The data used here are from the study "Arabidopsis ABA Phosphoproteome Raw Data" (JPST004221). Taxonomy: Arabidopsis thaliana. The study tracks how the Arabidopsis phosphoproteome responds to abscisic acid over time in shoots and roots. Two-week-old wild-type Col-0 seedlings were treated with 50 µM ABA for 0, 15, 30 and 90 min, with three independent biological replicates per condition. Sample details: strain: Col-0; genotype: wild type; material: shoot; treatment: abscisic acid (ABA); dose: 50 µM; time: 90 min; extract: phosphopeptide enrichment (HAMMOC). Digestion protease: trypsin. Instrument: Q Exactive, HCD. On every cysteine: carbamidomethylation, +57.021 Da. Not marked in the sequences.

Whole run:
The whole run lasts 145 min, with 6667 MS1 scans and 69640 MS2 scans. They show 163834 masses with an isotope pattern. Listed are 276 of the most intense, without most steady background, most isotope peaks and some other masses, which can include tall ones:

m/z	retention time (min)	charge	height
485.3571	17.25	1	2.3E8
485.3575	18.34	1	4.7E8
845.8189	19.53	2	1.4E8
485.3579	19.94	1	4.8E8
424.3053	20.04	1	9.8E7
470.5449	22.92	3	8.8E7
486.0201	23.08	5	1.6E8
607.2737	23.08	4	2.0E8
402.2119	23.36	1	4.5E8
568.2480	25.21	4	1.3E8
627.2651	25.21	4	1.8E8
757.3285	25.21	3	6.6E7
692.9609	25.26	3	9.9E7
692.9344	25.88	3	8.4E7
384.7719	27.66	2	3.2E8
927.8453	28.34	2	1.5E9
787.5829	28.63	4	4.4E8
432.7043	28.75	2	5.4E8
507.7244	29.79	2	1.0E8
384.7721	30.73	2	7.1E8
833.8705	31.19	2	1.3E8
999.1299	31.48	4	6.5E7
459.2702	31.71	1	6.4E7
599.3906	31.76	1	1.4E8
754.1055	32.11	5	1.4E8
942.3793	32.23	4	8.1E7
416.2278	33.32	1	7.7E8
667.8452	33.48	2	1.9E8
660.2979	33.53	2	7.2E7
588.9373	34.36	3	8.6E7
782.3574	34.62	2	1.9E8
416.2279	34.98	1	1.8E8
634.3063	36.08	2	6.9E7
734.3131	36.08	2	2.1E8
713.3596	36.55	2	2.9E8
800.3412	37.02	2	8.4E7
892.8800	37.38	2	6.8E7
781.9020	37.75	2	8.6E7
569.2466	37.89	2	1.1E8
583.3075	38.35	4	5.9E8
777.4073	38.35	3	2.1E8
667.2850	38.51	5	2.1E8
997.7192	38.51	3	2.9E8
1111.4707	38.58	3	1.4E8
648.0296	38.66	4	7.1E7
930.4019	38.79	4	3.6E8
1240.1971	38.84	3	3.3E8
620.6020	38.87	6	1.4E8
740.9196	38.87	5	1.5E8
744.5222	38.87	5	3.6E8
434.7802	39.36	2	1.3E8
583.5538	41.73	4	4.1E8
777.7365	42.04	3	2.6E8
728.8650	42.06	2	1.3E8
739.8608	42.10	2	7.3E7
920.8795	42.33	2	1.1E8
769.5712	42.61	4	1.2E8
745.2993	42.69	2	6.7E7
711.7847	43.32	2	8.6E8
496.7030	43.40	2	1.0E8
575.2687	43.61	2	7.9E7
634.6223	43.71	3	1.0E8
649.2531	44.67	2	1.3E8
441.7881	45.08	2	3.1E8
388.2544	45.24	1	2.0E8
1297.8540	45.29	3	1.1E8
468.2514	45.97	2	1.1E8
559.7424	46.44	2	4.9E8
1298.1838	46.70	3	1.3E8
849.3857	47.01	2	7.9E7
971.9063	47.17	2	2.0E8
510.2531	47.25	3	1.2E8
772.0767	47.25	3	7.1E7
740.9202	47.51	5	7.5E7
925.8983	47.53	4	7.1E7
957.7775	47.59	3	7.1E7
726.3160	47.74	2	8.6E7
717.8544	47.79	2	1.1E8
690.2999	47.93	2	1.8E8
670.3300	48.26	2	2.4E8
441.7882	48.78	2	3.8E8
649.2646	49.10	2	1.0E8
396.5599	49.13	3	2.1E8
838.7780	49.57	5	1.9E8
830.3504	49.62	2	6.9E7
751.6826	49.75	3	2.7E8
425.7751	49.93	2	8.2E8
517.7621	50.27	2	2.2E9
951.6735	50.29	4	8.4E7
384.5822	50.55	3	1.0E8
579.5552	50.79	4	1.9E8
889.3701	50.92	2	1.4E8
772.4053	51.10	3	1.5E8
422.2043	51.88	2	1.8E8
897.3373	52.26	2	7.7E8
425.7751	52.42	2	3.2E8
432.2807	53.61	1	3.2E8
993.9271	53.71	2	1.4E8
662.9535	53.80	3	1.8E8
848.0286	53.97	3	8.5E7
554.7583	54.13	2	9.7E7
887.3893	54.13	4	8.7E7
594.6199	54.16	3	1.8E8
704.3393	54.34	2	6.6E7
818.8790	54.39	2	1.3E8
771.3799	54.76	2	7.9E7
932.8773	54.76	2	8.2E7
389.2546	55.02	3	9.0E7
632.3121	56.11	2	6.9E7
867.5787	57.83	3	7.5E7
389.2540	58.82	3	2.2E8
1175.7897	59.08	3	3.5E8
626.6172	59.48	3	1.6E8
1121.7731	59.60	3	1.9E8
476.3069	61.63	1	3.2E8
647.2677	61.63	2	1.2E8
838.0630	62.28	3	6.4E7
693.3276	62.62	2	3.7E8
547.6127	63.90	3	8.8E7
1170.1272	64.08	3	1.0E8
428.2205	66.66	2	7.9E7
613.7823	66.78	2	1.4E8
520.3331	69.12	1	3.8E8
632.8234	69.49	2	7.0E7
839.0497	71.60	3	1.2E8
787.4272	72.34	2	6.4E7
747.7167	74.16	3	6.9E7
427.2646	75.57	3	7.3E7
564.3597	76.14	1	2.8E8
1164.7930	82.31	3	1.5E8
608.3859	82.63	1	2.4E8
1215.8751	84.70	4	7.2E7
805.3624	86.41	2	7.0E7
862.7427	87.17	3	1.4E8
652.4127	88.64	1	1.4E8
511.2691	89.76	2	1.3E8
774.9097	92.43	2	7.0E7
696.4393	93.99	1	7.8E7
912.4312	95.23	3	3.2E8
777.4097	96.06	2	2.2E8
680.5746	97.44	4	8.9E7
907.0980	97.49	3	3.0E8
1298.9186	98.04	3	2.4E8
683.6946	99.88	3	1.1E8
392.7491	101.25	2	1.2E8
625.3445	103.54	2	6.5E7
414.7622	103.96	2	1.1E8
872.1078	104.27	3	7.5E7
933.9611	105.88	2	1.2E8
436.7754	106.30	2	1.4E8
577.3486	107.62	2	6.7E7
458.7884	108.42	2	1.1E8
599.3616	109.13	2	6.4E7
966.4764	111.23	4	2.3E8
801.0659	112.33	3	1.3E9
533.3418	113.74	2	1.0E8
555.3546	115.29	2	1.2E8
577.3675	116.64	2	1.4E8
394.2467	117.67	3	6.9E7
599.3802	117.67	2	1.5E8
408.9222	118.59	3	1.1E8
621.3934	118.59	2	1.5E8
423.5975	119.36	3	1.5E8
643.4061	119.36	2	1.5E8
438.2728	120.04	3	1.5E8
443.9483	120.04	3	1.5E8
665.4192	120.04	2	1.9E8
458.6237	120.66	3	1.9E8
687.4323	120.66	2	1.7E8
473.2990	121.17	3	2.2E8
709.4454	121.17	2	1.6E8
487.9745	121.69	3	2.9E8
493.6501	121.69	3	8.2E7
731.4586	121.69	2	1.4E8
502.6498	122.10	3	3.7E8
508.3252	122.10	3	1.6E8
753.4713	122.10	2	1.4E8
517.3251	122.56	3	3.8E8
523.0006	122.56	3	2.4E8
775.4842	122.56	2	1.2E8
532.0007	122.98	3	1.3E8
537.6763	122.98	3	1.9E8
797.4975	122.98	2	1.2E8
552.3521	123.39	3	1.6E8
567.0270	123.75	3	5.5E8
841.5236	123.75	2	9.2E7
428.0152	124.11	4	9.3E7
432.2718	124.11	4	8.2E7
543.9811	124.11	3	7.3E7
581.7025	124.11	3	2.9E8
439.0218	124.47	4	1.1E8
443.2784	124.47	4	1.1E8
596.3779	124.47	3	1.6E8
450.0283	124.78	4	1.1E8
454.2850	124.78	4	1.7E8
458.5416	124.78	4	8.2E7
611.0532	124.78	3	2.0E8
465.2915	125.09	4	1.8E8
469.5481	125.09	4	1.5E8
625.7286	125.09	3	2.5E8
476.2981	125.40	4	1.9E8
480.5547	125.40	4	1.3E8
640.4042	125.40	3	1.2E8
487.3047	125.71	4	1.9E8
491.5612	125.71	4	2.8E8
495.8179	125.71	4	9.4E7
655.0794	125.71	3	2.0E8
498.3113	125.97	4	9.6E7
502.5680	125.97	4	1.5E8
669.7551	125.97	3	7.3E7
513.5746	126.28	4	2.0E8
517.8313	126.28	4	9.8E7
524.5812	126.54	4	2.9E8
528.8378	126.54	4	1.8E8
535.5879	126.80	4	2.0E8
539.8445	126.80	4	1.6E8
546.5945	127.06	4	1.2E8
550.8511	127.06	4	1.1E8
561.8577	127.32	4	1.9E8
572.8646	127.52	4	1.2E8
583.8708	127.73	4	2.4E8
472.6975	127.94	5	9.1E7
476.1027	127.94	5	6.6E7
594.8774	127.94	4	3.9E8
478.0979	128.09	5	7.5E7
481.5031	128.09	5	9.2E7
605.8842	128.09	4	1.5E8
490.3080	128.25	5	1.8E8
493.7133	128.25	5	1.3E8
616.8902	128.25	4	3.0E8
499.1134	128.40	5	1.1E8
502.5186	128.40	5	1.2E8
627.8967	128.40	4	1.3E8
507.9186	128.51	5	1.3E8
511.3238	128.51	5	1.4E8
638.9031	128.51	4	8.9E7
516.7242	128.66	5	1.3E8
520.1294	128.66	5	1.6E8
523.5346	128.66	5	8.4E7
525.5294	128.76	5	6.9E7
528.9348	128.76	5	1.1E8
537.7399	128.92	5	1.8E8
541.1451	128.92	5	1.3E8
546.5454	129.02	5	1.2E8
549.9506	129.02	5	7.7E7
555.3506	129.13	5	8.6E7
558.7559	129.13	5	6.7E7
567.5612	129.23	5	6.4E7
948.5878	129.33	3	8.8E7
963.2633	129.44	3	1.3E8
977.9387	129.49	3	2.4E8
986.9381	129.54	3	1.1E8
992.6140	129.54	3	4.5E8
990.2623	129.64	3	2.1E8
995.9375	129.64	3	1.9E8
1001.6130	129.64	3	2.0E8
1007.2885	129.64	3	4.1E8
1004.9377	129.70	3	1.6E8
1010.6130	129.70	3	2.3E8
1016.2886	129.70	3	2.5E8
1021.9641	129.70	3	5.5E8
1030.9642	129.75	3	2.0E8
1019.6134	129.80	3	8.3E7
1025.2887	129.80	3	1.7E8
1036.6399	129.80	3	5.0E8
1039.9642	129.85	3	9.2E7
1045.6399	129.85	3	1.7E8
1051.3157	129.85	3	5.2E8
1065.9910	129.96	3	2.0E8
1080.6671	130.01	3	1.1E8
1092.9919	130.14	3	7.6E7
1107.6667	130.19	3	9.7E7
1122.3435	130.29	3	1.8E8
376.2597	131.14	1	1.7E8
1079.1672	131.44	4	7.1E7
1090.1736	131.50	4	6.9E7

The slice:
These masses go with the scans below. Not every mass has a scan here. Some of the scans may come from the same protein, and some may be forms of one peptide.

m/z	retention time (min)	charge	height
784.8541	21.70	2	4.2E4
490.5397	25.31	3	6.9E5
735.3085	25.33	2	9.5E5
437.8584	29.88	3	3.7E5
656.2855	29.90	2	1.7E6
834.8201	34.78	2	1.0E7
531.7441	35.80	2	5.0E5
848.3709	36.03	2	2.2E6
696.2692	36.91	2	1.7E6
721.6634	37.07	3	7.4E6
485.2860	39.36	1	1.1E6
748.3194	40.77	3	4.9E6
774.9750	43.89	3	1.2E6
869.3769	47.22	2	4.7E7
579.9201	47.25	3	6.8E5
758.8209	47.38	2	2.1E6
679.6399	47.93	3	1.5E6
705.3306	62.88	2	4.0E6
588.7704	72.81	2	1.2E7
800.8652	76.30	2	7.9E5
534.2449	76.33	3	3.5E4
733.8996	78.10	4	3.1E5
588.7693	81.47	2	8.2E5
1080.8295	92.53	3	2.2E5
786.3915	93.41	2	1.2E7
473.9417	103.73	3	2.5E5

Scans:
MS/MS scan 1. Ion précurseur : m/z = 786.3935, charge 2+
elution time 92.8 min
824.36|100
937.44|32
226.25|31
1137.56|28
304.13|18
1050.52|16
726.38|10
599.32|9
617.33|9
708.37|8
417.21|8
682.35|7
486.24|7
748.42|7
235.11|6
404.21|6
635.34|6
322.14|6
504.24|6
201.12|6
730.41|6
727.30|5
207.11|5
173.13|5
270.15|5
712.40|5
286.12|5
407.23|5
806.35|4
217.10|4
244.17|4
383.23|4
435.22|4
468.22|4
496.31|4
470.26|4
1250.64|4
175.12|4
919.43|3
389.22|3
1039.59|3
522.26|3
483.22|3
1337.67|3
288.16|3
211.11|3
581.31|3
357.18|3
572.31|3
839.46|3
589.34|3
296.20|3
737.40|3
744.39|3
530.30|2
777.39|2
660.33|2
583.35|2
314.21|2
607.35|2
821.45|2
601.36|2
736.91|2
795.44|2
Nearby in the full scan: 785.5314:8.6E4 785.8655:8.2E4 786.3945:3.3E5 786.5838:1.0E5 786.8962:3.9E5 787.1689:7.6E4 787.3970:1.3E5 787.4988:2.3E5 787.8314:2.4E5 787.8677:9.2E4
Fragment ions:
244.17 y2 +PK
727.30 y6
824.36 y7 +P
937.44 y8 +L
1050.52 y9 +L
1137.56 y10 +S
1250.64 y11 +L
1337.67 y12 +S
235.11 b2 +FS
322.14 b3 +S
435.22 b4 +L
522.26 b5 +S
635.34 b6 +L
748.42 b7 +L
726.38 y7-H3PO4
806.35 y7-H2O
839.46 y8-H3PO4
919.43 y8-H2O
1039.59 y10-H3PO4
660.33 y12-H2O++
217.10 b2-H2O
304.13 b3-H2O
417.21 b4-H2O
504.24 b5-H2O
617.33 b6-H2O
730.41 b7-H2O
207.11 a2
407.23 a4
607.35 a6
737.40 parent-H3PO4++
777.39 parent-H2O++
173.13 int SL-CO
201.12 int SL
270.15 int SSL-H2O
288.16 int SSL
296.20 int LSL-H2O
314.21 int LSL
Proposed peptide: FSSLSLLPSQTS[Phospho]PK
Reliability: 85%
Could also be: FSSLSLLPSQT[Phospho]SPK (prob. 5%)
Localization is not certain.
Protein: Protein-tyrosine-phosphatase MKP1 (MKP1, Q9C5S1)

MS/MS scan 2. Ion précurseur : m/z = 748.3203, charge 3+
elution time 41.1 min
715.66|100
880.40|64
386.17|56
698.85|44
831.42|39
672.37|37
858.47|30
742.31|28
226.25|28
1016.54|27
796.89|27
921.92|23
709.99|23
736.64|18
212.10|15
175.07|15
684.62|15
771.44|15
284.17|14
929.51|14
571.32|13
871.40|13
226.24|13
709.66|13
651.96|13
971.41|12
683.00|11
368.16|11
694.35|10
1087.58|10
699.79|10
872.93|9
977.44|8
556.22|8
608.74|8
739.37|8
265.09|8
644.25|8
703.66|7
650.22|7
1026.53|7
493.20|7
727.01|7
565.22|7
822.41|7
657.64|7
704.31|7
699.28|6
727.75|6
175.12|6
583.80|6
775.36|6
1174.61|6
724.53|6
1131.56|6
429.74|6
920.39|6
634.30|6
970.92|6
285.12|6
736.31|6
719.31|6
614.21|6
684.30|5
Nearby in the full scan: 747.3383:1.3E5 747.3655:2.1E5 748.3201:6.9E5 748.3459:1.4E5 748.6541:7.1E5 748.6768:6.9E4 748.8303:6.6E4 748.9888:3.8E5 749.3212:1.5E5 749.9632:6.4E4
Fragment ions:
284.17 y2 +HK
571.32 y5 +SSL
672.37 y6 +T
771.44 y7 +V
858.47 y8 +S
429.74 y8++
929.51 y9 +A
1016.54 y10 +S
1087.58 y11 +A
1174.61 y12 +S
880.40 y17++
970.92 y18++ +T[Phospho]
719.31 y20+++ +SQ
175.07 b2 +SS
614.21 b11++
739.37 y15-H3PO4++
831.42 y17-H3PO4++
871.40 y17-H2O++
921.92 y18-H3PO4++
285.12 b3-H2O
386.17 b4-H3PO4
650.22 b6-H2O
565.22 b11-H3PO4++
608.74 b12-H3PO4++
644.25 b13-H3PO4++
727.75 b14-H2O++
715.66 parent-H3PO4+++
742.31 parent-H2O+++
971.41 y18++ iso1
Proposed peptide: SSQT[Phospho]PSPS[Phospho]HSASASVTSSLHK
Reliability: 50%
Could also be: SSQT[Phospho]PS[Phospho]PSHSASASVTSSLHK (prob. 40%)
Localization is not certain.
Protein: Histone acetyltransferase GCN5 (HAG1, Q9AR19)

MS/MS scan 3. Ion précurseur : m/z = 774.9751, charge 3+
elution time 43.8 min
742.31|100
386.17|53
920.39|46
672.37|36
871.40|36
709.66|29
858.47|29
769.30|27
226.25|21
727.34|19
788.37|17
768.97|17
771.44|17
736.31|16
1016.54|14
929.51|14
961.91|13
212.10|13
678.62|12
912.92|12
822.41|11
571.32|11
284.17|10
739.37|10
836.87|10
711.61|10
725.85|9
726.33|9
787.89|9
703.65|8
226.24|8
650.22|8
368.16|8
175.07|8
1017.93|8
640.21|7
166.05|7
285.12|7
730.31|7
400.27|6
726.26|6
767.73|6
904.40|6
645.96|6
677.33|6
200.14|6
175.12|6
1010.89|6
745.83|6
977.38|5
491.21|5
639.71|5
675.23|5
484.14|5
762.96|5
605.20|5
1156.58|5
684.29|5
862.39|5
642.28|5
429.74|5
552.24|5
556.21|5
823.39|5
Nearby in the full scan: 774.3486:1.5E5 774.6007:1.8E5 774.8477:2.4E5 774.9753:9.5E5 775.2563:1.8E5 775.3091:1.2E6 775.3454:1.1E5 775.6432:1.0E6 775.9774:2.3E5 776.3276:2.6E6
Fragment ions:
284.17 y2 +HK
571.32 y5 +SSL
672.37 y6 +T
771.44 y7 +V
858.47 y8 +S
429.74 y8++
929.51 y9 +A
1016.54 y10 +S
788.37 y15++
920.39 y17++ +PS[Phospho]
1010.89 y18++ +T[Phospho]
175.07 b2 +SS
484.14 b4 +QT[Phospho]
739.37 y15-H3PO4++
871.40 y17-H3PO4++
961.91 y18-H3PO4++
285.12 b3-H2O
386.17 b4-H3PO4
650.22 b6-H3PO4
605.20 b11-H3PO4++
767.73 b14-H2O++
742.31 parent-H3PO4+++
768.97 parent-H2O+++
769.30 parent-NH3+++
Proposed peptide: SSQT[Phospho]PS[Phospho]PSHS[Phospho]ASASVTSSLHK
Reliability: 70%
Could also be: SSQT[Phospho]PS[Phospho]PS[Phospho]HSASASVTSSLHK (prob. 25%)
Localization is not certain.
Protein: Histone acetyltransferase GCN5 (HAG1, Q9AR19)

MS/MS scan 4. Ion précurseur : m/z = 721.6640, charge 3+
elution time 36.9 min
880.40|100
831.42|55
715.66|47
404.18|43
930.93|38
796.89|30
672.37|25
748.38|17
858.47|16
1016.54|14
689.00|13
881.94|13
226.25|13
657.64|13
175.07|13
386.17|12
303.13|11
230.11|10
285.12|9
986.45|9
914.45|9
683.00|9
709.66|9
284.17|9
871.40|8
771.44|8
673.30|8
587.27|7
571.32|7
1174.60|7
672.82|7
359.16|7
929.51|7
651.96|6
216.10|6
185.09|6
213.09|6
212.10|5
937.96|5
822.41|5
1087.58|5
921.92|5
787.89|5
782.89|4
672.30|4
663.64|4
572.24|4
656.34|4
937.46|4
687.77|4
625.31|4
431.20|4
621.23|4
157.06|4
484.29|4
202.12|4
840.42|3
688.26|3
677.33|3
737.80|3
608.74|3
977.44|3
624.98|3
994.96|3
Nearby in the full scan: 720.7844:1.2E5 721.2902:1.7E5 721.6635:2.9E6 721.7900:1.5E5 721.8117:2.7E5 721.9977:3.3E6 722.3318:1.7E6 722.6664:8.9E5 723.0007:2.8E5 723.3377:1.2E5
Fragment ions:
284.17 y2 +HK
484.29 y4 +SL
571.32 y5 +S
672.37 y6 +T
771.44 y7 +V
858.47 y8 +S
929.51 y9 +A
1016.54 y10 +S
1087.58 y11 +A
1174.60 y12 +S
656.34 y13++ +H
748.38 y15++ +PS
880.40 y17++ +PS[Phospho]
930.93 y18++ +T
994.96 y19++ +Q
663.64 y19+++
175.07 b2 +SS
303.13 b3 +Q
404.18 b4 +T
782.89 y16-H3PO4++
831.42 y17-H3PO4++
871.40 y17-H2O++
881.94 y18-H3PO4++
921.92 y18-H2O++
986.45 y19-NH3++
157.06 b2-H2O
285.12 b3-H2O
386.17 b4-H2O
608.74 b12-H2O++
687.77 b14-H2O++
688.26 b14-NH3++
689.00 parent-H3PO4+++
715.66 parent-H2O+++
185.09 int PS
202.12 int QT-CO
212.10 int QT-H2O
216.10 int SQ
230.11 int QT
Proposed peptide: SSQTPS[Phospho]PSHSASASVTSSLHK
Reliability: 98%
Could also be: none close
Protein: Histone acetyltransferase GCN5 (HAG1, Q9AR19)

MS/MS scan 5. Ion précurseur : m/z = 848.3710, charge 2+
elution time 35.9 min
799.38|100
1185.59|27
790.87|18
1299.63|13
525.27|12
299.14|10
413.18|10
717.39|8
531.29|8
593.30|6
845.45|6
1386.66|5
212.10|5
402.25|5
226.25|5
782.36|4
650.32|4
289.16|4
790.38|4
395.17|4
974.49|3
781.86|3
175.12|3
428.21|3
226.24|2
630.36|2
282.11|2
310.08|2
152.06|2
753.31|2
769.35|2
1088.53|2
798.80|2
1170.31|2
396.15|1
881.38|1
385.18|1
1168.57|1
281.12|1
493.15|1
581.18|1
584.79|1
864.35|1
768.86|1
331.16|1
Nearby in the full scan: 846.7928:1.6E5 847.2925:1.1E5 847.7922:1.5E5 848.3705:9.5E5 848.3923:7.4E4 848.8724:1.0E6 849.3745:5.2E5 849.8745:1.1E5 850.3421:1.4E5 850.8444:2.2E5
Fragment ions:
175.12 y1 +R
289.16 y2 +N
402.25 y3 +L
531.29 y4 +E
630.36 y5 +V
717.39 y6 +S
845.45 y7 +Q
974.49 y8 +E
1088.53 y9 +N
1185.59 y10 +P
593.30 y10++
1299.63 y11 +N
650.32 y11++
1386.66 y12 +S
310.08 b2 +T[Phospho]Q
1168.57 y10-NH3
584.79 y10-NH3++
212.10 b2-H3PO4
299.14 b3-H3PO4
413.18 b4-H3PO4
493.15 b4-H2O
753.31 b7-H3PO4
881.38 b8-H3PO4
799.38 parent-H3PO4++
Proposed peptide: T[Phospho]QSNPNEQSVELNR
Reliability: 99%
Could also be: none close
Protein: Photosystem II reaction center protein L (psbL, P60129)

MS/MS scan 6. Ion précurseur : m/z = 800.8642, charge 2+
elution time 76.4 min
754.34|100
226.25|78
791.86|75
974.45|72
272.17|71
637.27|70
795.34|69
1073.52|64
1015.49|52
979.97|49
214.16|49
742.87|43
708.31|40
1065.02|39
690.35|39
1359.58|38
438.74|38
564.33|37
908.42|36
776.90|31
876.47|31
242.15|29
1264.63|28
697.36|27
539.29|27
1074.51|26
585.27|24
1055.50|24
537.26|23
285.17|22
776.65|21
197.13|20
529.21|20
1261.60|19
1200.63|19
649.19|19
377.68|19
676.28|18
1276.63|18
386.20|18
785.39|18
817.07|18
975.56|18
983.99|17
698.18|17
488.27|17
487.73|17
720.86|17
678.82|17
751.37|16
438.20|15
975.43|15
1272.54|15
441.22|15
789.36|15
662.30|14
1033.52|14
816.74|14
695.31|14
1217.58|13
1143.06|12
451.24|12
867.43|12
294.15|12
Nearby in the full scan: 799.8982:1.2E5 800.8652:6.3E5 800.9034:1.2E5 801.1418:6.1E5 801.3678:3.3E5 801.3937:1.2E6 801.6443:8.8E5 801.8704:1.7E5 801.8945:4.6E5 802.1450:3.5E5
Fragment ions:
272.17 y2 +PR
637.27 y5 +PTS[Phospho]
708.31 y6 +A
795.34 y7 +S
908.42 y8 +L
1055.50 y9 +F
1272.54 y11 +GC
1359.58 y12 +S
242.15 b2 +QL
386.20 b4 +SG
539.29 y5-H3PO4
697.36 y7-H3PO4
1261.60 y12-H3PO4
529.21 b5-NH3
676.28 b6-NH3
789.36 b7-NH3
214.16 a2
791.86 parent-H2O++
Proposed peptide: QLSGCFLSAPTS[Phospho]PR
Reliability: 95%
Could also be: none close
Protein: AR781 (C24_LOCUS8898, A0A5S9X1H8)

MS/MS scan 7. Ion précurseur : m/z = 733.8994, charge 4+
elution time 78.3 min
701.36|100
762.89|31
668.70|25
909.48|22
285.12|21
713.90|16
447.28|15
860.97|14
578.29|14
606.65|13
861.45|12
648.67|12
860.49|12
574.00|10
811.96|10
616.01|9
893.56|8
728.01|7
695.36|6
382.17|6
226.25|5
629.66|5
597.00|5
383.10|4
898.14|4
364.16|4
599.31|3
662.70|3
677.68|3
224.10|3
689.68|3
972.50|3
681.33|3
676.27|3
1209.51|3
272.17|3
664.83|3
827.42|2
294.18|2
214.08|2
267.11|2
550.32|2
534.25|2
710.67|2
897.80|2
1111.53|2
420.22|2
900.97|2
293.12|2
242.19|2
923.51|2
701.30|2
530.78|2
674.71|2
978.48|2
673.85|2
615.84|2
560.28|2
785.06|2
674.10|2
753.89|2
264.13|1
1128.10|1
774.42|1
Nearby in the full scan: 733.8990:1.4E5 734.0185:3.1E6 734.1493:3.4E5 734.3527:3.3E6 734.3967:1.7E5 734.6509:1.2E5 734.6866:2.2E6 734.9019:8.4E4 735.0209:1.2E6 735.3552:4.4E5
Fragment ions: none
Proposed peptide: no confident match

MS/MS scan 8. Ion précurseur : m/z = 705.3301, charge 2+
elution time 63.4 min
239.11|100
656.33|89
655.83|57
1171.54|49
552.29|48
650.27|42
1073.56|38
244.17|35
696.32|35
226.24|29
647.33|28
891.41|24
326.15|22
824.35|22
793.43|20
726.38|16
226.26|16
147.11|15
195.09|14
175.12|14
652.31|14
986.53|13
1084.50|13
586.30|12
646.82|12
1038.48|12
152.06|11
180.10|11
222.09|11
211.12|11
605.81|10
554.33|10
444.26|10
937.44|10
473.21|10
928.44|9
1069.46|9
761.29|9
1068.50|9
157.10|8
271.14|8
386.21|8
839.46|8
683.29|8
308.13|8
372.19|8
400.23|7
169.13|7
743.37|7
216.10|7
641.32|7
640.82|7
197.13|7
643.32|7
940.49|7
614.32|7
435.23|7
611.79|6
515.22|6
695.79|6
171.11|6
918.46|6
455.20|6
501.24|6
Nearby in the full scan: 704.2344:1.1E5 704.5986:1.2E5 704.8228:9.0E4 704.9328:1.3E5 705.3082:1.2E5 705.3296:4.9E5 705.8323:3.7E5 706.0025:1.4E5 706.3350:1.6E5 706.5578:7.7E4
Fragment ions:
175.12 y1 +R
386.21 y3 +PN
650.27 y5 +PS[Phospho]
891.41 y7 +LQ
1038.48 y8 +F
157.10 b2 +GV
271.14 b3 +N
372.19 b4 +T
552.29 y5-H3PO4
761.29 y6-NH3
793.43 y7-H3PO4
940.49 y8-H3PO4
501.24 b5-H2O
614.32 b6-H2O
743.37 b7-NH3
656.33 parent-H3PO4++
696.32 parent-H2O++
Proposed peptide: GVNTFLQPS[Phospho]PNR
Reliability: 99%
Could also be: none close
Protein: Protein-tyrosine-phosphatase MKP1 (MKP1, Q9C5S1)

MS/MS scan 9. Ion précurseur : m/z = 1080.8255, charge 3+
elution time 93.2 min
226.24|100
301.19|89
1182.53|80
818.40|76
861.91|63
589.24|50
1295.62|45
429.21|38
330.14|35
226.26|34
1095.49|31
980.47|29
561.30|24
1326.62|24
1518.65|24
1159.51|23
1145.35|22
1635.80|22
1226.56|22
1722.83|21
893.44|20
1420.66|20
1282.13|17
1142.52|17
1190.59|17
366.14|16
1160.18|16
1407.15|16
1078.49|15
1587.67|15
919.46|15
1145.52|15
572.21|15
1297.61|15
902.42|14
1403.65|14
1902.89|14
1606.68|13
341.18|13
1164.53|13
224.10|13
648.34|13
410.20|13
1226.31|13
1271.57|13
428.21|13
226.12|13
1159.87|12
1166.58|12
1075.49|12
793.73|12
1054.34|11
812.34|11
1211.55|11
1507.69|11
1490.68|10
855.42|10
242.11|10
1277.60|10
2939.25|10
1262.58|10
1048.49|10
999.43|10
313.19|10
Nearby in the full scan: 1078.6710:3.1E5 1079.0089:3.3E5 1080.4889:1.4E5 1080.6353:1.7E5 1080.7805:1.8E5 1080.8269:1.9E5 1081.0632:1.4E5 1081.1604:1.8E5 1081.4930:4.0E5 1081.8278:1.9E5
Fragment ions:
301.19 y3 +PGK
561.30 y5 +PY
648.34 y6 +S
893.44 y9 +GTS
980.47 y10 +S
1095.49 y11 +N[Deamidated]
1182.53 y12 +S
1295.62 y13 +I
1635.80 y17
818.40 y17++
1326.62 y28++
330.14 b3 +SNQ
429.21 b4 +V
589.24 b5 +C
410.20 y8-NH3++
1164.53 y12-H2O
1277.60 y13-H2O
572.21 b5-NH3
812.34 b8-H2O
1420.66 b15-H2O
1507.69 b16-H3PO4
1587.67 b16-H2O
224.10 int PGS-H2O
242.11 int PGS
341.18 int PGSV
Proposed peptide: SNQVCPGSPGGGNLIS[Phospho]PGSVISN[Deamidated]SGTSSPYPGK
Reliability: 90%
Could also be: none close
Protein: Hydroxyproline-rich glycoprotein family protein (AXX17_At5g51310, A0A178UT07)

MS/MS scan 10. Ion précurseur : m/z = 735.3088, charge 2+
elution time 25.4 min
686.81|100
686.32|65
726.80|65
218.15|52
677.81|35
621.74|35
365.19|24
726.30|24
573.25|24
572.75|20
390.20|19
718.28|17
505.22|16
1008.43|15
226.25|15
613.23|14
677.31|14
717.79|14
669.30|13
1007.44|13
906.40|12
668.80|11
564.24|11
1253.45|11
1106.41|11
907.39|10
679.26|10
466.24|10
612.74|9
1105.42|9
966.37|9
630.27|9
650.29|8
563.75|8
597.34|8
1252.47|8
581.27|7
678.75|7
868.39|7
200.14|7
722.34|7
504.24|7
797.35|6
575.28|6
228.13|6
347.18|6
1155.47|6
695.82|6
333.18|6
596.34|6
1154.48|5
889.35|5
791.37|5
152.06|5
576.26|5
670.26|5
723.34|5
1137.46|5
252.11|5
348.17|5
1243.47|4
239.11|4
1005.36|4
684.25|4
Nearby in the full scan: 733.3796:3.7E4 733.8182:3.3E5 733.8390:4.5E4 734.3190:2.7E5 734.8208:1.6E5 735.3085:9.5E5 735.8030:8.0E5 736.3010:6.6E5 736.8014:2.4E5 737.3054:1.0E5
Fragment ions:
218.15 y2 +AK
333.18 y3 +D
390.20 y4 +G
504.24 y5 +N
575.28 y6 +A
722.34 y7 +F
889.35 y8 +S[Phospho]
1105.42 y10 +TD
621.74 y11++ +H
228.13 b2 +LN
365.19 b3 +H
466.24 b4 +T
581.27 b5 +D
966.37 b8 +S[Phospho]FA
1252.47 b11 +NGD
791.37 y8-H3PO4
906.40 y9-H3PO4
1007.44 y10-H3PO4
572.75 y11-H3PO4++
612.74 y11-H2O++
613.23 y11-NH3++
670.26 y12-NH3++
347.18 b3-H2O
348.17 b3-NH3
564.24 b5-NH3
650.29 b6-H3PO4
797.35 b7-H3PO4
868.39 b8-H3PO4
1154.48 b11-H3PO4
200.14 a2
686.32 parent-H3PO4++
726.30 parent-H2O++
726.80 parent-NH3++
239.11 int HT
252.11 int NH
686.81 parent-H3PO4++ iso1
Proposed peptide: LNHTDS[Phospho]FANGDAK
Reliability: 99%
Could also be: none close
Protein: NAD(H) kinase 1 (NADK1, Q56YN3)

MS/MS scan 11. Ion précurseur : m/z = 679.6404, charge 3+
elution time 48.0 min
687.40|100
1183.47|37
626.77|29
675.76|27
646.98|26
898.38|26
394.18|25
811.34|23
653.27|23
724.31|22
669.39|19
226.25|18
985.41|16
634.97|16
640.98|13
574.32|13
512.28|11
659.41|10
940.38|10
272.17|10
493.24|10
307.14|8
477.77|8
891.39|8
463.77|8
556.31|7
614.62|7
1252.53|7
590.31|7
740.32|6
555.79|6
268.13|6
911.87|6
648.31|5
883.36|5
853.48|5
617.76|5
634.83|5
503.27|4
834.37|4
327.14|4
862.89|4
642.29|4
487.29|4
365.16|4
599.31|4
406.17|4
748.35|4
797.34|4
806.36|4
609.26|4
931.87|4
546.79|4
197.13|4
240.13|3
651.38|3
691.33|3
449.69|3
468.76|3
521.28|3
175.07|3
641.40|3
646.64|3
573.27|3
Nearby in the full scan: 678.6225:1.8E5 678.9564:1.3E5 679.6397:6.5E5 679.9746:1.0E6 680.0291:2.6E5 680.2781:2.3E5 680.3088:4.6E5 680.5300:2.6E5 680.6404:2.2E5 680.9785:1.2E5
Fragment ions:
307.14 y2 +CK
394.18 y3 +S
493.24 y4 +V
653.27 y5 +C
327.14 y5++
724.31 y6 +A
811.34 y7 +S
406.17 y7++
898.38 y8 +S
449.69 y8++
985.41 y9 +S
675.76 y12++ +PS[Phospho]T
487.29 b5
574.32 b6 +S
687.40 b7 +I
1252.53 y12-H3PO4
626.77 y12-H3PO4++
556.31 b6-H2O
669.39 b7-H2O
853.48 b9-H3PO4
477.77 b10-H3PO4++
521.28 b11-H3PO4++
659.41 a7
646.98 parent-H3PO4+++
175.07 int SS
Proposed peptide: KGTLSSIPS[Phospho]TSSSACVSCK
Reliability: 95%
Could also be: KGTLSSIPST[Phospho]SSSACVSCK (prob. 5%)
Localization is not certain.
Protein: AR781 (C24_LOCUS8898, A0A5S9X1H8)

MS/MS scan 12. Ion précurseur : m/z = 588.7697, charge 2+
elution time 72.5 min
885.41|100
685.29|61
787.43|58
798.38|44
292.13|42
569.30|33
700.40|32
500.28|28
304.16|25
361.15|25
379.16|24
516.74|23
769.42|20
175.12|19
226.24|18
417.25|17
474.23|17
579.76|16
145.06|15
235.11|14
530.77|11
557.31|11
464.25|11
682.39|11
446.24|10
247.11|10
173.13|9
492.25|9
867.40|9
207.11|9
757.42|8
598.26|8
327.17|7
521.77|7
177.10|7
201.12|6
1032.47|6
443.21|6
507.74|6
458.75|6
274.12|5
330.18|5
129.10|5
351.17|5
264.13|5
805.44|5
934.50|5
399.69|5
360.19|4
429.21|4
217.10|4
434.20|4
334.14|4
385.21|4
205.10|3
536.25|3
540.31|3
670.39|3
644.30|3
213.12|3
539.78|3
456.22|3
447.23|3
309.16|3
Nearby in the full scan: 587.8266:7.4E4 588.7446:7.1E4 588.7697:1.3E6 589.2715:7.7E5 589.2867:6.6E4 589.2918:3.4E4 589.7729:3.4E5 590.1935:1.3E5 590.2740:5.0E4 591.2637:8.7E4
Fragment ions:
175.12 y1 +R
304.16 y2 +E
417.25 y3 +I
598.26 y4 +T[Phospho]
685.29 y5 +S
798.38 y6 +L
399.69 y6++
885.41 y7 +S
443.21 y7++
1032.47 y8 +F
516.74 y8++
145.06 b2 +SG
292.13 b3 +F
379.16 b4 +S
492.25 b5 +L
500.28 y4-H3PO4
700.40 y6-H3PO4
787.43 y7-H3PO4
867.40 y7-H2O
434.20 y7-H2O++
934.50 y8-H3PO4
507.74 y8-H2O++
536.25 y9-H2O++
274.12 b3-H2O
361.15 b4-H2O
474.23 b5-H2O
264.13 a3
351.17 a4
464.25 a5
539.78 parent-H3PO4++
579.76 parent-H2O++
173.13 int SL-CO
177.10 int GF-CO
201.12 int SL
205.10 int GF
207.11 int FS-CO
217.10 int FS-H2O
235.11 int FS
Proposed peptide: SGFSLST[Phospho]IER
Reliability: 99%
Could also be: none close
Protein: Wiskott-aldrich syndrome family protein, putative (DUF1118) (RIQ1, Q9SD79)

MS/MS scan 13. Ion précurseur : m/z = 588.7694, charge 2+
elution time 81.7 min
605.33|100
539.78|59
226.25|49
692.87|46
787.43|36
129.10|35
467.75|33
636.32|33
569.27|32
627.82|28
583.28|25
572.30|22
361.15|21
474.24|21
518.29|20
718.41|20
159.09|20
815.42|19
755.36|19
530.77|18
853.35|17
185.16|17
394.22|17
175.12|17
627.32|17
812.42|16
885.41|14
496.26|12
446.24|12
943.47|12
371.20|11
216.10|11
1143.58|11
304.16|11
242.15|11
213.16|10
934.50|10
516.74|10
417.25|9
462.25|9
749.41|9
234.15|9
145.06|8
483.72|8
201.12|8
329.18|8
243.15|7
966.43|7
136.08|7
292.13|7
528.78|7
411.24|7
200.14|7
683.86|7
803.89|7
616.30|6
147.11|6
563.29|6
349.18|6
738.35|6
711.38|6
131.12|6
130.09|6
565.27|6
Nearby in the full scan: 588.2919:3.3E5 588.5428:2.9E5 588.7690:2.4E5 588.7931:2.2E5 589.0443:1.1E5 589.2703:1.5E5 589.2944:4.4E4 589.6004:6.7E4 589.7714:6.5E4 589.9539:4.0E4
The same precursor as scan 12, but 9 min later. A modification may sit on another residue here, which would move the fragments between the two sites. Shared peaks include that scan's b2, b3, y1, y2, y3, y7 and y8++.
Fragment ions:
175.12 y1 +R
304.16 y2 +E
417.25 y3 +I
518.29 y4 +T
605.33 y5 +S
718.41 y6 +L
885.41 y7 +S[Phospho]
516.74 y8++ +F
145.06 b2 +SG
292.13 b3 +F
787.43 y7-H3PO4
394.22 y7-H3PO4++
934.50 y8-H3PO4
467.75 y8-H3PO4++
496.26 y9-H3PO4++
361.15 b4-H3PO4
474.24 b5-H3PO4
539.78 parent-H3PO4++
Proposed peptide: SGFS[Phospho]LSTIER
Reliability: 99%
Could also be: none close
Protein: Wiskott-aldrich syndrome family protein, putative (DUF1118) (RIQ1, Q9SD79)

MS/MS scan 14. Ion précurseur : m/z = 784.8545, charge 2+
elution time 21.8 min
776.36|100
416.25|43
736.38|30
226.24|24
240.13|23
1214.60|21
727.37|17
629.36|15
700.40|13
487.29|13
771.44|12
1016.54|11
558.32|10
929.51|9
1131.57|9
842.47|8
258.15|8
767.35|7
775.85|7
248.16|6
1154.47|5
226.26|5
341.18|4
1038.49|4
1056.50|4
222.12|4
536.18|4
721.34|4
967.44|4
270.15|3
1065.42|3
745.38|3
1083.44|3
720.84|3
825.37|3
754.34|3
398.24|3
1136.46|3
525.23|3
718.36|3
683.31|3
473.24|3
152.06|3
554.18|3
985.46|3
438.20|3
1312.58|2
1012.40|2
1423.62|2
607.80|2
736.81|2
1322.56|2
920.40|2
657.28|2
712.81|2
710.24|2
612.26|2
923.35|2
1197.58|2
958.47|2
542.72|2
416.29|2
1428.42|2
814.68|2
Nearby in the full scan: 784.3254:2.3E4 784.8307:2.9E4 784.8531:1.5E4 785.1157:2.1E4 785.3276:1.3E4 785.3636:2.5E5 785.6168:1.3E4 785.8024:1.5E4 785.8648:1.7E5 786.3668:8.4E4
Fragment ions: none
Proposed peptide: unknown

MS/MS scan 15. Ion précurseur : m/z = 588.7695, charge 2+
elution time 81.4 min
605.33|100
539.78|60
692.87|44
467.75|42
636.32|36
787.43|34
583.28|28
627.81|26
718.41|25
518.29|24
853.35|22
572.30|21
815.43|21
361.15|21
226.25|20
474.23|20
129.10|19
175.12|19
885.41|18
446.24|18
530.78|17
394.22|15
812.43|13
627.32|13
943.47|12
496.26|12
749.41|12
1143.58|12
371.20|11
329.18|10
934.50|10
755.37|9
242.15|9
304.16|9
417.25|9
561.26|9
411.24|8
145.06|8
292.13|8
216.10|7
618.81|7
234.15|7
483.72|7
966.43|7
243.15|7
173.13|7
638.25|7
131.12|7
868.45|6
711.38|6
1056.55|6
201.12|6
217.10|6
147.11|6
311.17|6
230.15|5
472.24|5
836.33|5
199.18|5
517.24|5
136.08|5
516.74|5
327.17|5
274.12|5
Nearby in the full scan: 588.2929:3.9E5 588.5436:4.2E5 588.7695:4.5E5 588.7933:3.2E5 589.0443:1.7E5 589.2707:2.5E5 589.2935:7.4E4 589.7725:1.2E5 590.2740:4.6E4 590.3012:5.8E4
Same precursor as scan 13 and at about the same time. Recurring here: scan 13's y1, y2, y3, y4, y5, y6, y7 and y8++.
Fragment ions:
175.12 y1 +R
304.16 y2 +E
417.25 y3 +I
518.29 y4 +T
605.33 y5 +S
718.41 y6 +L
885.41 y7 +S[Phospho]
516.74 y8++ +F
145.06 b2 +SG
292.13 b3 +F
787.43 y7-H3PO4
394.22 y7-H3PO4++
934.50 y8-H3PO4
467.75 y8-H3PO4++
496.26 y9-H3PO4++
274.12 b3-H2O
361.15 b4-H3PO4
474.23 b5-H3PO4
561.26 b6-H3PO4
539.78 parent-H3PO4++
173.13 int LS-CO
201.12 int LS
517.24 y8++ iso1
Proposed peptide: SGFS[Phospho]LSTIER
Reliability: 99%
Could also be: none close
Protein: Wiskott-aldrich syndrome family protein, putative (DUF1118) (RIQ1, Q9SD79)

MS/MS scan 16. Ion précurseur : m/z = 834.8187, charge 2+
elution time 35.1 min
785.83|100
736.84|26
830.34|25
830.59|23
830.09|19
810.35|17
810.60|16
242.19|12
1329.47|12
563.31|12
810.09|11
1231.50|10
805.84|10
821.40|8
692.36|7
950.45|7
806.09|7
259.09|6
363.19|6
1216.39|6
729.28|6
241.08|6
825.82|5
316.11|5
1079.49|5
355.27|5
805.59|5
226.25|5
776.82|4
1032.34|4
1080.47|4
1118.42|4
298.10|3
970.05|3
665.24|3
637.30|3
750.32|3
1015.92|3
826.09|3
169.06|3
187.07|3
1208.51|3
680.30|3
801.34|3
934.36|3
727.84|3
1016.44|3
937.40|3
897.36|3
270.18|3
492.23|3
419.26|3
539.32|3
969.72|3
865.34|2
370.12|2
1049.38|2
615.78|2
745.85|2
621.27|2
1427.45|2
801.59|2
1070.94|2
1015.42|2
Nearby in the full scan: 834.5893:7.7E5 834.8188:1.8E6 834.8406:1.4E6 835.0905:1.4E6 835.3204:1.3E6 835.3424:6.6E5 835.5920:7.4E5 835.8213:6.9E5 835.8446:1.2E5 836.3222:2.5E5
Fragment ions:
363.19 y3 +SEK
492.23 y4 +E
621.27 y5 +E
750.32 y6 +E
865.34 y7 +D
1032.34 y8 +S[Phospho]
1427.45 y11 +LS[Phospho]D
242.19 b2 +LK
355.27 b3 +L
637.30 b5 +S[Phospho]D
934.36 y8-H3PO4
1049.38 y9-H3PO4
1216.39 y10-H3PO4
1329.47 y11-H3PO4
665.24 y11-H3PO4++
729.28 y12-H3PO4++
539.32 b5-H3PO4
785.83 parent-H3PO4++
Proposed peptide: LKLS[Phospho]DS[Phospho]DEEESEK
Reliability: 99%
Could also be: none close
Protein: DEAD-box ATP-dependent RNA helicase 7 (RH7, Q39189)

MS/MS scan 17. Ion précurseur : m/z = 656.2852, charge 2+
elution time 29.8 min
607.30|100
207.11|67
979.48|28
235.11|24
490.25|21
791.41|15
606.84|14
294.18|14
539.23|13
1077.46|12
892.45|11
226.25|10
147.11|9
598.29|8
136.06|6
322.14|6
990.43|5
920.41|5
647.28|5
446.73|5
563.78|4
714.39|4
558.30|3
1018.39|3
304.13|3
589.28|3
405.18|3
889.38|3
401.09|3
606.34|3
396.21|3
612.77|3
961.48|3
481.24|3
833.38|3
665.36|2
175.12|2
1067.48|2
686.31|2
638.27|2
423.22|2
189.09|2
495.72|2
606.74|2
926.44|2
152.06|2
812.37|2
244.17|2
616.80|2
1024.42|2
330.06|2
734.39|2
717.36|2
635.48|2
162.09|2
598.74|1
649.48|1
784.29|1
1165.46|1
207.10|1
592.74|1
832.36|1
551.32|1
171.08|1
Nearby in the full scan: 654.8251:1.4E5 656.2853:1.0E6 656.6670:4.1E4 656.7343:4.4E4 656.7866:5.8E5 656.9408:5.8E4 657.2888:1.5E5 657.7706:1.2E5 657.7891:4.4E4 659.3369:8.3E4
Fragment ions:
147.11 y1 +K
294.18 y2 +F
423.22 y3 +E
551.32 y4 +K
665.36 y5 +N
832.36 y6 +S[Phospho]
889.38 y7 +G
990.43 y8 +T
495.72 y8++
1077.46 y9 +S
539.23 y9++
612.77 y10++ +F
235.11 b2 +SF
322.14 b3 +S
1018.39 b9
1165.46 b10 +F
734.39 y6-H3PO4
791.41 y7-H3PO4
396.21 y7-H3PO4++
892.45 y8-H3PO4
446.73 y8-H3PO4++
979.48 y9-H3PO4
490.25 y9-H3PO4++
563.78 y10-H3PO4++
304.13 b3-H2O
405.18 b4-H2O
920.41 b9-H3PO4
1067.48 b10-H3PO4
207.11 a2
607.30 parent-H3PO4++
647.28 parent-H2O++
171.08 int ST-H2O
189.09 int ST
Proposed peptide: SFSTGS[Phospho]NKEFK
Reliability: 99%
Could also be: none close
Protein: a variant or close relative of Hydroxyproline-rich glycoprotein family protein (AXX17_At5g51310, A0A178UT07)

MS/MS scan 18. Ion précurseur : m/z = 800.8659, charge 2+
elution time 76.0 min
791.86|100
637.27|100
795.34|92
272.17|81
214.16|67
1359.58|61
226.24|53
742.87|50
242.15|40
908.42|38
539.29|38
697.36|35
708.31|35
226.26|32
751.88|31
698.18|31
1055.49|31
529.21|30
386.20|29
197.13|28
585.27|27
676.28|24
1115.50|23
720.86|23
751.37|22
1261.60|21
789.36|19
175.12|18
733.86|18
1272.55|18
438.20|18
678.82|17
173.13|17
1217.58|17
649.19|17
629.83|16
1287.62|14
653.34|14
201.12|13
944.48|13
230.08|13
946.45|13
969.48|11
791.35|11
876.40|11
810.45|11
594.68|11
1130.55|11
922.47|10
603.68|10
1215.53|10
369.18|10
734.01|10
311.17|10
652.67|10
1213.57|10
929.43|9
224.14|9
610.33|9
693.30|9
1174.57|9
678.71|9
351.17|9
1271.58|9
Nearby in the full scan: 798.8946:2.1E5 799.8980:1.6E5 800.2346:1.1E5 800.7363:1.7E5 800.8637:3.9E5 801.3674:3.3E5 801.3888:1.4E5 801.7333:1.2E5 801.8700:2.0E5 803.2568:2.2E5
The same precursor as scan 6 and at about the same time. Shared peaks include that scan's y2, y5, y6, y7, y8, y9, y11 and y12.
Fragment ions:
175.12 y1 +R
272.17 y2 +P
637.27 y5 +PTS[Phospho]
708.31 y6 +A
795.34 y7 +S
908.42 y8 +L
1055.49 y9 +F
1215.53 y10 +C
1272.55 y11 +G
1359.58 y12 +S
242.15 b2 +QL
386.20 b4 +SG
693.30 b6 +CF
539.29 y5-H3PO4
610.33 y6-H3PO4
697.36 y7-H3PO4
810.45 y8-H3PO4
1174.57 y11-H3PO4
1261.60 y12-H3PO4
224.14 b2-H2O
311.17 b3-H2O
369.18 b4-NH3
529.21 b5-NH3
676.28 b6-NH3
789.36 b7-NH3
876.40 b8-NH3
946.45 b9-H2O
214.16 a2
751.88 parent-H3PO4++
791.86 parent-H2O++
173.13 int LS-CO
201.12 int LS
Proposed peptide: QLSGCFLSAPTS[Phospho]PR
Reliability: 95%
Could also be: none close
Protein: AR781 (C24_LOCUS8898, A0A5S9X1H8)

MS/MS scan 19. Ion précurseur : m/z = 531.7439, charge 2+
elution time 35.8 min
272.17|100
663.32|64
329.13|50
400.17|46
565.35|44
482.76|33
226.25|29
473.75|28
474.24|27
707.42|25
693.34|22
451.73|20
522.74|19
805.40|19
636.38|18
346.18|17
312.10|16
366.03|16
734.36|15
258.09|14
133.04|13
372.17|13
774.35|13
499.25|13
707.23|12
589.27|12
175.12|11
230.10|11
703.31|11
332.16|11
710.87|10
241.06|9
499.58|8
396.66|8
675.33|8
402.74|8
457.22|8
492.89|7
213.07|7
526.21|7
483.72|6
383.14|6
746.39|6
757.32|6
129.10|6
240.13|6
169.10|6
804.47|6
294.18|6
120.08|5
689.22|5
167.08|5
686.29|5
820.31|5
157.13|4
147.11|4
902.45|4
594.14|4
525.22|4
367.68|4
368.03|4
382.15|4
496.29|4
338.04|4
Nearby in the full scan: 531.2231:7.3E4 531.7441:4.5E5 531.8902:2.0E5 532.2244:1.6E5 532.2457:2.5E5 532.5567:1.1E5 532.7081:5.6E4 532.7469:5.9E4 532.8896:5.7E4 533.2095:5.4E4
Fragment ions:
175.12 y1 +R
272.17 y2 +P
663.32 y5 +PLT[Phospho]
332.16 y5++
734.36 y6 +A
367.68 y6++
805.40 y7 +A
902.45 y8 +P
451.73 y8++
258.09 b2 +CP
329.13 b3 +A
400.17 b4 +A
565.35 y5-H3PO4
636.38 y6-H3PO4
707.42 y7-H3PO4
804.47 y8-H3PO4
402.74 y8-H3PO4++
382.15 b4-H2O
693.34 b7-H3PO4
133.04 a1
230.10 a2
372.17 a4
482.76 parent-H3PO4++
522.74 parent-H2O++
169.10 int PA
240.13 int PAA
Proposed peptide: CPAAPLT[Phospho]PR
Reliability: 99%
Could also be: none close
Protein: Protein-tyrosine-phosphatase MKP1 (MKP1, Q9C5S1)

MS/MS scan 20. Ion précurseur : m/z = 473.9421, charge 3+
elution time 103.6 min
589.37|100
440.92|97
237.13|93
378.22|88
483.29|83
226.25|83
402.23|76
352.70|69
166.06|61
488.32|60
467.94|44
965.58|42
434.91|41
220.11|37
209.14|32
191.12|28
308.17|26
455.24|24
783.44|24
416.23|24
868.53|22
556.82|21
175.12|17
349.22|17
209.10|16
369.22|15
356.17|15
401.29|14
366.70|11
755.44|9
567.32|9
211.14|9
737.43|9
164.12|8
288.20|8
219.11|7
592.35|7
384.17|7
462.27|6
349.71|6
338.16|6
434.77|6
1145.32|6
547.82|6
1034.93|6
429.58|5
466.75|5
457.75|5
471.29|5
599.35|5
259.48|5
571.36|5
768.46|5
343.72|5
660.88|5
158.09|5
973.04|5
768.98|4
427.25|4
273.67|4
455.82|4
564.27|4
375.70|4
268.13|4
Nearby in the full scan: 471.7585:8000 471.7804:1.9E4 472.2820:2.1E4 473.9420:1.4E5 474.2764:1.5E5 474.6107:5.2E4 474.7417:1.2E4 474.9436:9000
Fragment ions:
175.12 y1 +R
288.20 y2 +L
401.29 y3 +L
488.32 y4 +S
589.37 y5 +T
343.72 y6++ +P
755.44 y7 +S[Dehydrated]
378.22 y7++
868.53 y8 +L
434.77 y8++
965.58 y9 +P
483.29 y9++
556.82 y10++ +F
592.35 y11++ +A
660.88 y12++ +H
440.92 y12+++
237.13 b2 +VH
308.17 b3 +A
455.24 b4 +F
416.23 b8++
466.75 b9++ +T
158.09 y1-NH3
471.29 y4-NH3
571.36 y5-H2O
737.43 y7-H2O
369.22 y7-H2O++
547.82 y10-H2O++
457.75 b9-H2O++
209.14 a2
427.25 a4
467.94 parent-H2O+++
191.12 int AF-CO
209.10 int HA
211.14 int PL
219.11 int AF
268.13 int S[Dehydrated]PT
356.17 int HAF
Proposed peptide: VHAFPLS[Dehydrated]PTSLLR
Reliability: 90%
Could also be: none close
Protein: Protein-tyrosine-phosphatase MKP1 (MKP1, Q9C5S1)

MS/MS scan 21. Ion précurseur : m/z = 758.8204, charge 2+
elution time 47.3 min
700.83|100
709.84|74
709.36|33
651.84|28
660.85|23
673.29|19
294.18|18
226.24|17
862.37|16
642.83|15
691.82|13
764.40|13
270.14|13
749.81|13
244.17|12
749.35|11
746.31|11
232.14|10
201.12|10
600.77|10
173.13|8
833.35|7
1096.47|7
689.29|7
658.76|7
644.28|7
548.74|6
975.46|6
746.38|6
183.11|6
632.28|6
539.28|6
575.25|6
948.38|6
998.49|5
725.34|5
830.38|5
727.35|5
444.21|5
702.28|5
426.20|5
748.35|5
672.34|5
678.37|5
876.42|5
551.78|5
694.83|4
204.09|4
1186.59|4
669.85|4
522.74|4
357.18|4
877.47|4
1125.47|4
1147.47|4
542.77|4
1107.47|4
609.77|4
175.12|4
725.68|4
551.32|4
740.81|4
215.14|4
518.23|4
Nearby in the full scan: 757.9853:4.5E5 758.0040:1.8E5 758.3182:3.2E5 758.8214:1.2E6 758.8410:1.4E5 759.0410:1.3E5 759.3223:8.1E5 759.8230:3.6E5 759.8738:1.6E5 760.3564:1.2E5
Fragment ions:
294.18 y2 +FK
551.32 y4 +KE
862.37 y7 +GSS[Phospho]
975.46 y8 +I
658.76 y11++ +SSS[Phospho]
702.28 y12++ +S
201.12 b2 +LS
764.40 y7-H3PO4
877.47 y8-H3PO4
522.74 y9-H3PO4++
609.77 y11-H3PO4++
183.11 b2-H2O
270.14 b3-H2O
357.18 b4-H2O
444.21 b5-H3PO4
1125.47 b11-H3PO4
173.13 a2
709.84 parent-H3PO4++
749.81 parent-H2O++
Proposed peptide: LSSSS[Phospho]IGSS[Phospho]KEFK
Reliability: 35%
Could also be: LSSSS[Phospho]IGS[Phospho]SKEFK (prob. 20%); LSS[Phospho]SSIGSS[Phospho]KEFK (prob. 20%); LSS[Phospho]SSIGS[Phospho]SKEFK (prob. 10%)
Localization is not certain.
Protein: Hydroxyproline-rich glycoprotein family protein (AXX17_At5g51310, A0A178UT07)

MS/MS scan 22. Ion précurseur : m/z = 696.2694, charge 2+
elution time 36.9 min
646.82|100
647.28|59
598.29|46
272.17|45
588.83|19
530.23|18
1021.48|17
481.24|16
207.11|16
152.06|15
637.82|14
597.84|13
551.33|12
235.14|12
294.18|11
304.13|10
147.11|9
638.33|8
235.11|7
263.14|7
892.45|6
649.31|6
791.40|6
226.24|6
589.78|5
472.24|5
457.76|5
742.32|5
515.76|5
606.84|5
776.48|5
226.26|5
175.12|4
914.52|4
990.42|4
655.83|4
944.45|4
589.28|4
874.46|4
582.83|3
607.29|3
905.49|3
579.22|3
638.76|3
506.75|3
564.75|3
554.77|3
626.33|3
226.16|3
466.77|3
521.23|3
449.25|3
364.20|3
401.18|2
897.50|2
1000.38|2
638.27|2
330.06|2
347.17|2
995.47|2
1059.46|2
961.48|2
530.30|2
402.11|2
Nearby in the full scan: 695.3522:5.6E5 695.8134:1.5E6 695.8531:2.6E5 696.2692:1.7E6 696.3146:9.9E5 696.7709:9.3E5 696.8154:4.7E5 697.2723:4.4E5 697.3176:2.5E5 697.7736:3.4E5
Against scan 17, this peptide measures about 79.97 Da heavier. The peaks in common include scan 17's b2, y1, y2 and y8. Moved by the same mass, divided by the ion's charge: scan 17's b3 to 402.11, y9++ to 579.22.
Fragment ions:
147.11 y1 +K
294.18 y2 +F
990.42 y8
579.22 y9++ +S[Phospho]
235.11 b2 +SF
402.11 b3 +S[Phospho]
791.40 y7-H3PO4
892.45 y8-H3PO4
1059.46 y9-H3PO4
530.23 y9-H3PO4++
304.13 b3-H3PO4
1000.38 b9-H3PO4
207.11 a2
647.28 parent-H3PO4++
Proposed peptide: SFS[Phospho]TGS[Phospho]NKEFK
Reliability: 80%
Could also be: SFS[Phospho]T[Phospho]GSNKEFK (prob. 20%)
Localization is not certain.
Protein: a variant or close relative of Hydroxyproline-rich glycoprotein family protein (AXX17_At5g51310, A0A178UT07)

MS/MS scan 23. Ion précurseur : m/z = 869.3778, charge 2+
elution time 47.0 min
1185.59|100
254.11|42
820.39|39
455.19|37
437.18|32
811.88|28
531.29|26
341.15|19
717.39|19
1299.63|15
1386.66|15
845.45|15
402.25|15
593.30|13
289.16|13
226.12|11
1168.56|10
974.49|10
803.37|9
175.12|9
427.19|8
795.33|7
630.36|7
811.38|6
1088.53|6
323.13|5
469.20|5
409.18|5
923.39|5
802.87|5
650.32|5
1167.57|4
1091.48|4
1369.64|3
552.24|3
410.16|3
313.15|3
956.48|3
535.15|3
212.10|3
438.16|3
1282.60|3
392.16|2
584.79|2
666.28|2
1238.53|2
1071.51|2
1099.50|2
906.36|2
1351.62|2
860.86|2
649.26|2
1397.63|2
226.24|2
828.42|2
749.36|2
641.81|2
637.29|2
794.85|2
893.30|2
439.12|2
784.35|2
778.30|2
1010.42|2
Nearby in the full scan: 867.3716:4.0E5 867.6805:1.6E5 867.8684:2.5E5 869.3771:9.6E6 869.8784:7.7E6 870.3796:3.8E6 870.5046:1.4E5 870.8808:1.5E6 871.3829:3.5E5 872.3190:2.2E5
Relative to scan 5, this peptide measures about 42.01 Da heavier. Recurring here: that scan's y7, y8, y9, y10, y10++, y11, y11++ and y12.
Fragment ions:
175.12 y1 +R
289.16 y2 +N
402.25 y3 +L
531.29 y4 +E
630.36 y5 +V
717.39 y6 +S
845.45 y7 +Q
974.49 y8 +E
1088.53 y9 +N
1185.59 y10 +P
593.30 y10++
1299.63 y11 +N
650.32 y11++
1386.66 y12 +S
439.12 b3 +[Acetyl]-T[Phospho]QS
893.30 b7
828.42 y7-NH3
956.48 y8-H2O
1071.51 y9-NH3
1167.57 y10-H2O
1168.56 y10-NH3
584.79 y10-NH3++
1282.60 y11-NH3
641.81 y11-NH3++
1369.64 y12-NH3
254.11 b2-H3PO4
341.15 b3-H3PO4
455.19 b4-H3PO4
535.15 b4-H2O
552.24 b5-H3PO4
666.28 b6-H3PO4
795.33 b7-H3PO4
923.39 b8-H3PO4
1010.42 b9-H3PO4
1238.53 b11-H3PO4
1351.62 b12-H3PO4
820.39 parent-H3PO4++
860.86 parent-NH3++
212.10 int NP
427.19 int QSNP
469.20 int PNEQ
Proposed peptide: [Acetyl]-T[Phospho]QSNPNEQSVELNR
Reliability: 99%
Could also be: none close
Protein: Photosystem II reaction center protein L (psbL, P60129)

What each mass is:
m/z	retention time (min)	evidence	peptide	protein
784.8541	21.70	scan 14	not assigned	-
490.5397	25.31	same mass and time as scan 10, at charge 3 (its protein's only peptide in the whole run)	LNHTDS[Phospho]FANGDAK	NADK1 (rests on one peptide)
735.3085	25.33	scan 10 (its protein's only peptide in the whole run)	LNHTDS[Phospho]FANGDAK	NADK1 (rests on one peptide)
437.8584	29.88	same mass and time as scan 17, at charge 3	SFSTGS[Phospho]NKEFK	a variant or close relative of Hydroxyproline-rich glycoprotein family protein (A0A178UT07)
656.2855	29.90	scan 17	SFSTGS[Phospho]NKEFK	a variant or close relative of Hydroxyproline-rich glycoprotein family protein (A0A178UT07)
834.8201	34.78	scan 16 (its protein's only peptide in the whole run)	LKLS[Phospho]DS[Phospho]DEEESEK	RH7 (rests on one peptide)
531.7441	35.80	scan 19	CPAAPLT[Phospho]PR	MKP1
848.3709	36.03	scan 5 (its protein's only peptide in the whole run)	T[Phospho]QSNPNEQSVELNR	psbL (rests on one peptide)
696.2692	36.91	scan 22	SFS[Phospho]TGS[Phospho]NKEFK (site uncertain)	a variant or close relative of Hydroxyproline-rich glycoprotein family protein (A0A178UT07)
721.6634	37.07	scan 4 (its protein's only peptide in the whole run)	SSQTPS[Phospho]PSHSASASVTSSLHK	HAG1 (rests on one peptide)
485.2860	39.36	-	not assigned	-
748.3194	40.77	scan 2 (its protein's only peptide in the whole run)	SSQT[Phospho]PSPS[Phospho]HSASASVTSSLHK (site uncertain)	HAG1 (rests on one peptide)
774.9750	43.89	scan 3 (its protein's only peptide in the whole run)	SSQT[Phospho]PS[Phospho]PSHS[Phospho]ASASVTSSLHK (site uncertain)	HAG1 (rests on one peptide)
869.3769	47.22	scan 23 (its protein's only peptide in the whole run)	[Acetyl]-T[Phospho]QSNPNEQSVELNR	psbL (rests on one peptide)
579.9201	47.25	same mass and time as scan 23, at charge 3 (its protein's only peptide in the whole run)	[Acetyl]-T[Phospho]QSNPNEQSVELNR	psbL (rests on one peptide)
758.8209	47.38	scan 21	LSSSS[Phospho]IGSS[Phospho]KEFK (site uncertain)	Hydroxyproline-rich glycoprotein family protein (A0A178UT07)
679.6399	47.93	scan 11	KGTLSSIPS[Phospho]TSSSACVSCK (site uncertain)	AR781 (A0A5S9X1H8)
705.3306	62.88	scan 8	GVNTFLQPS[Phospho]PNR	MKP1
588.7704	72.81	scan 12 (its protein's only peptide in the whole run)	SGFSLST[Phospho]IER	RIQ1 (rests on one peptide)
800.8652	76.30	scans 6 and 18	QLSGCFLSAPTS[Phospho]PR	AR781 (A0A5S9X1H8)
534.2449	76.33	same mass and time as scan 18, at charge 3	QLSGCFLSAPTS[Phospho]PR	AR781 (A0A5S9X1H8)
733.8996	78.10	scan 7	not assigned	-
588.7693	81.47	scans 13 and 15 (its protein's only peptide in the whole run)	SGFS[Phospho]LSTIER	RIQ1 (rests on one peptide)
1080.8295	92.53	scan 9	SNQVCPGSPGGGNLIS[Phospho]PGSVISN[Deamidated]SGTSSPYPGK	Hydroxyproline-rich glycoprotein family protein (A0A178UT07)
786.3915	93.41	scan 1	FSSLSLLPSQTS[Phospho]PK (site uncertain)	MKP1
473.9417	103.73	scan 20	VHAFPLS[Dehydrated]PTSLLR	MKP1

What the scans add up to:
- Scans 1, 8, 19 and 20: 4 peptides of Protein-tyrosine-phosphatase MKP1 (MKP1, Q9C5S1). These scans cover residues 58-66, 289-301, 547-560 and 564-575 of its 784 residues.
- Scans 6, 11 and 18: 2 peptides of AR781 (C24_LOCUS8898, A0A5S9X1H8). These scans cover residues 14-27 and 212-230 of its 319 residues.
- Scans 9, 17, 21 and 22: 3 peptides of Hydroxyproline-rich glycoprotein family protein (AXX17_At5g51310, A0A178UT07) or of its close relatives.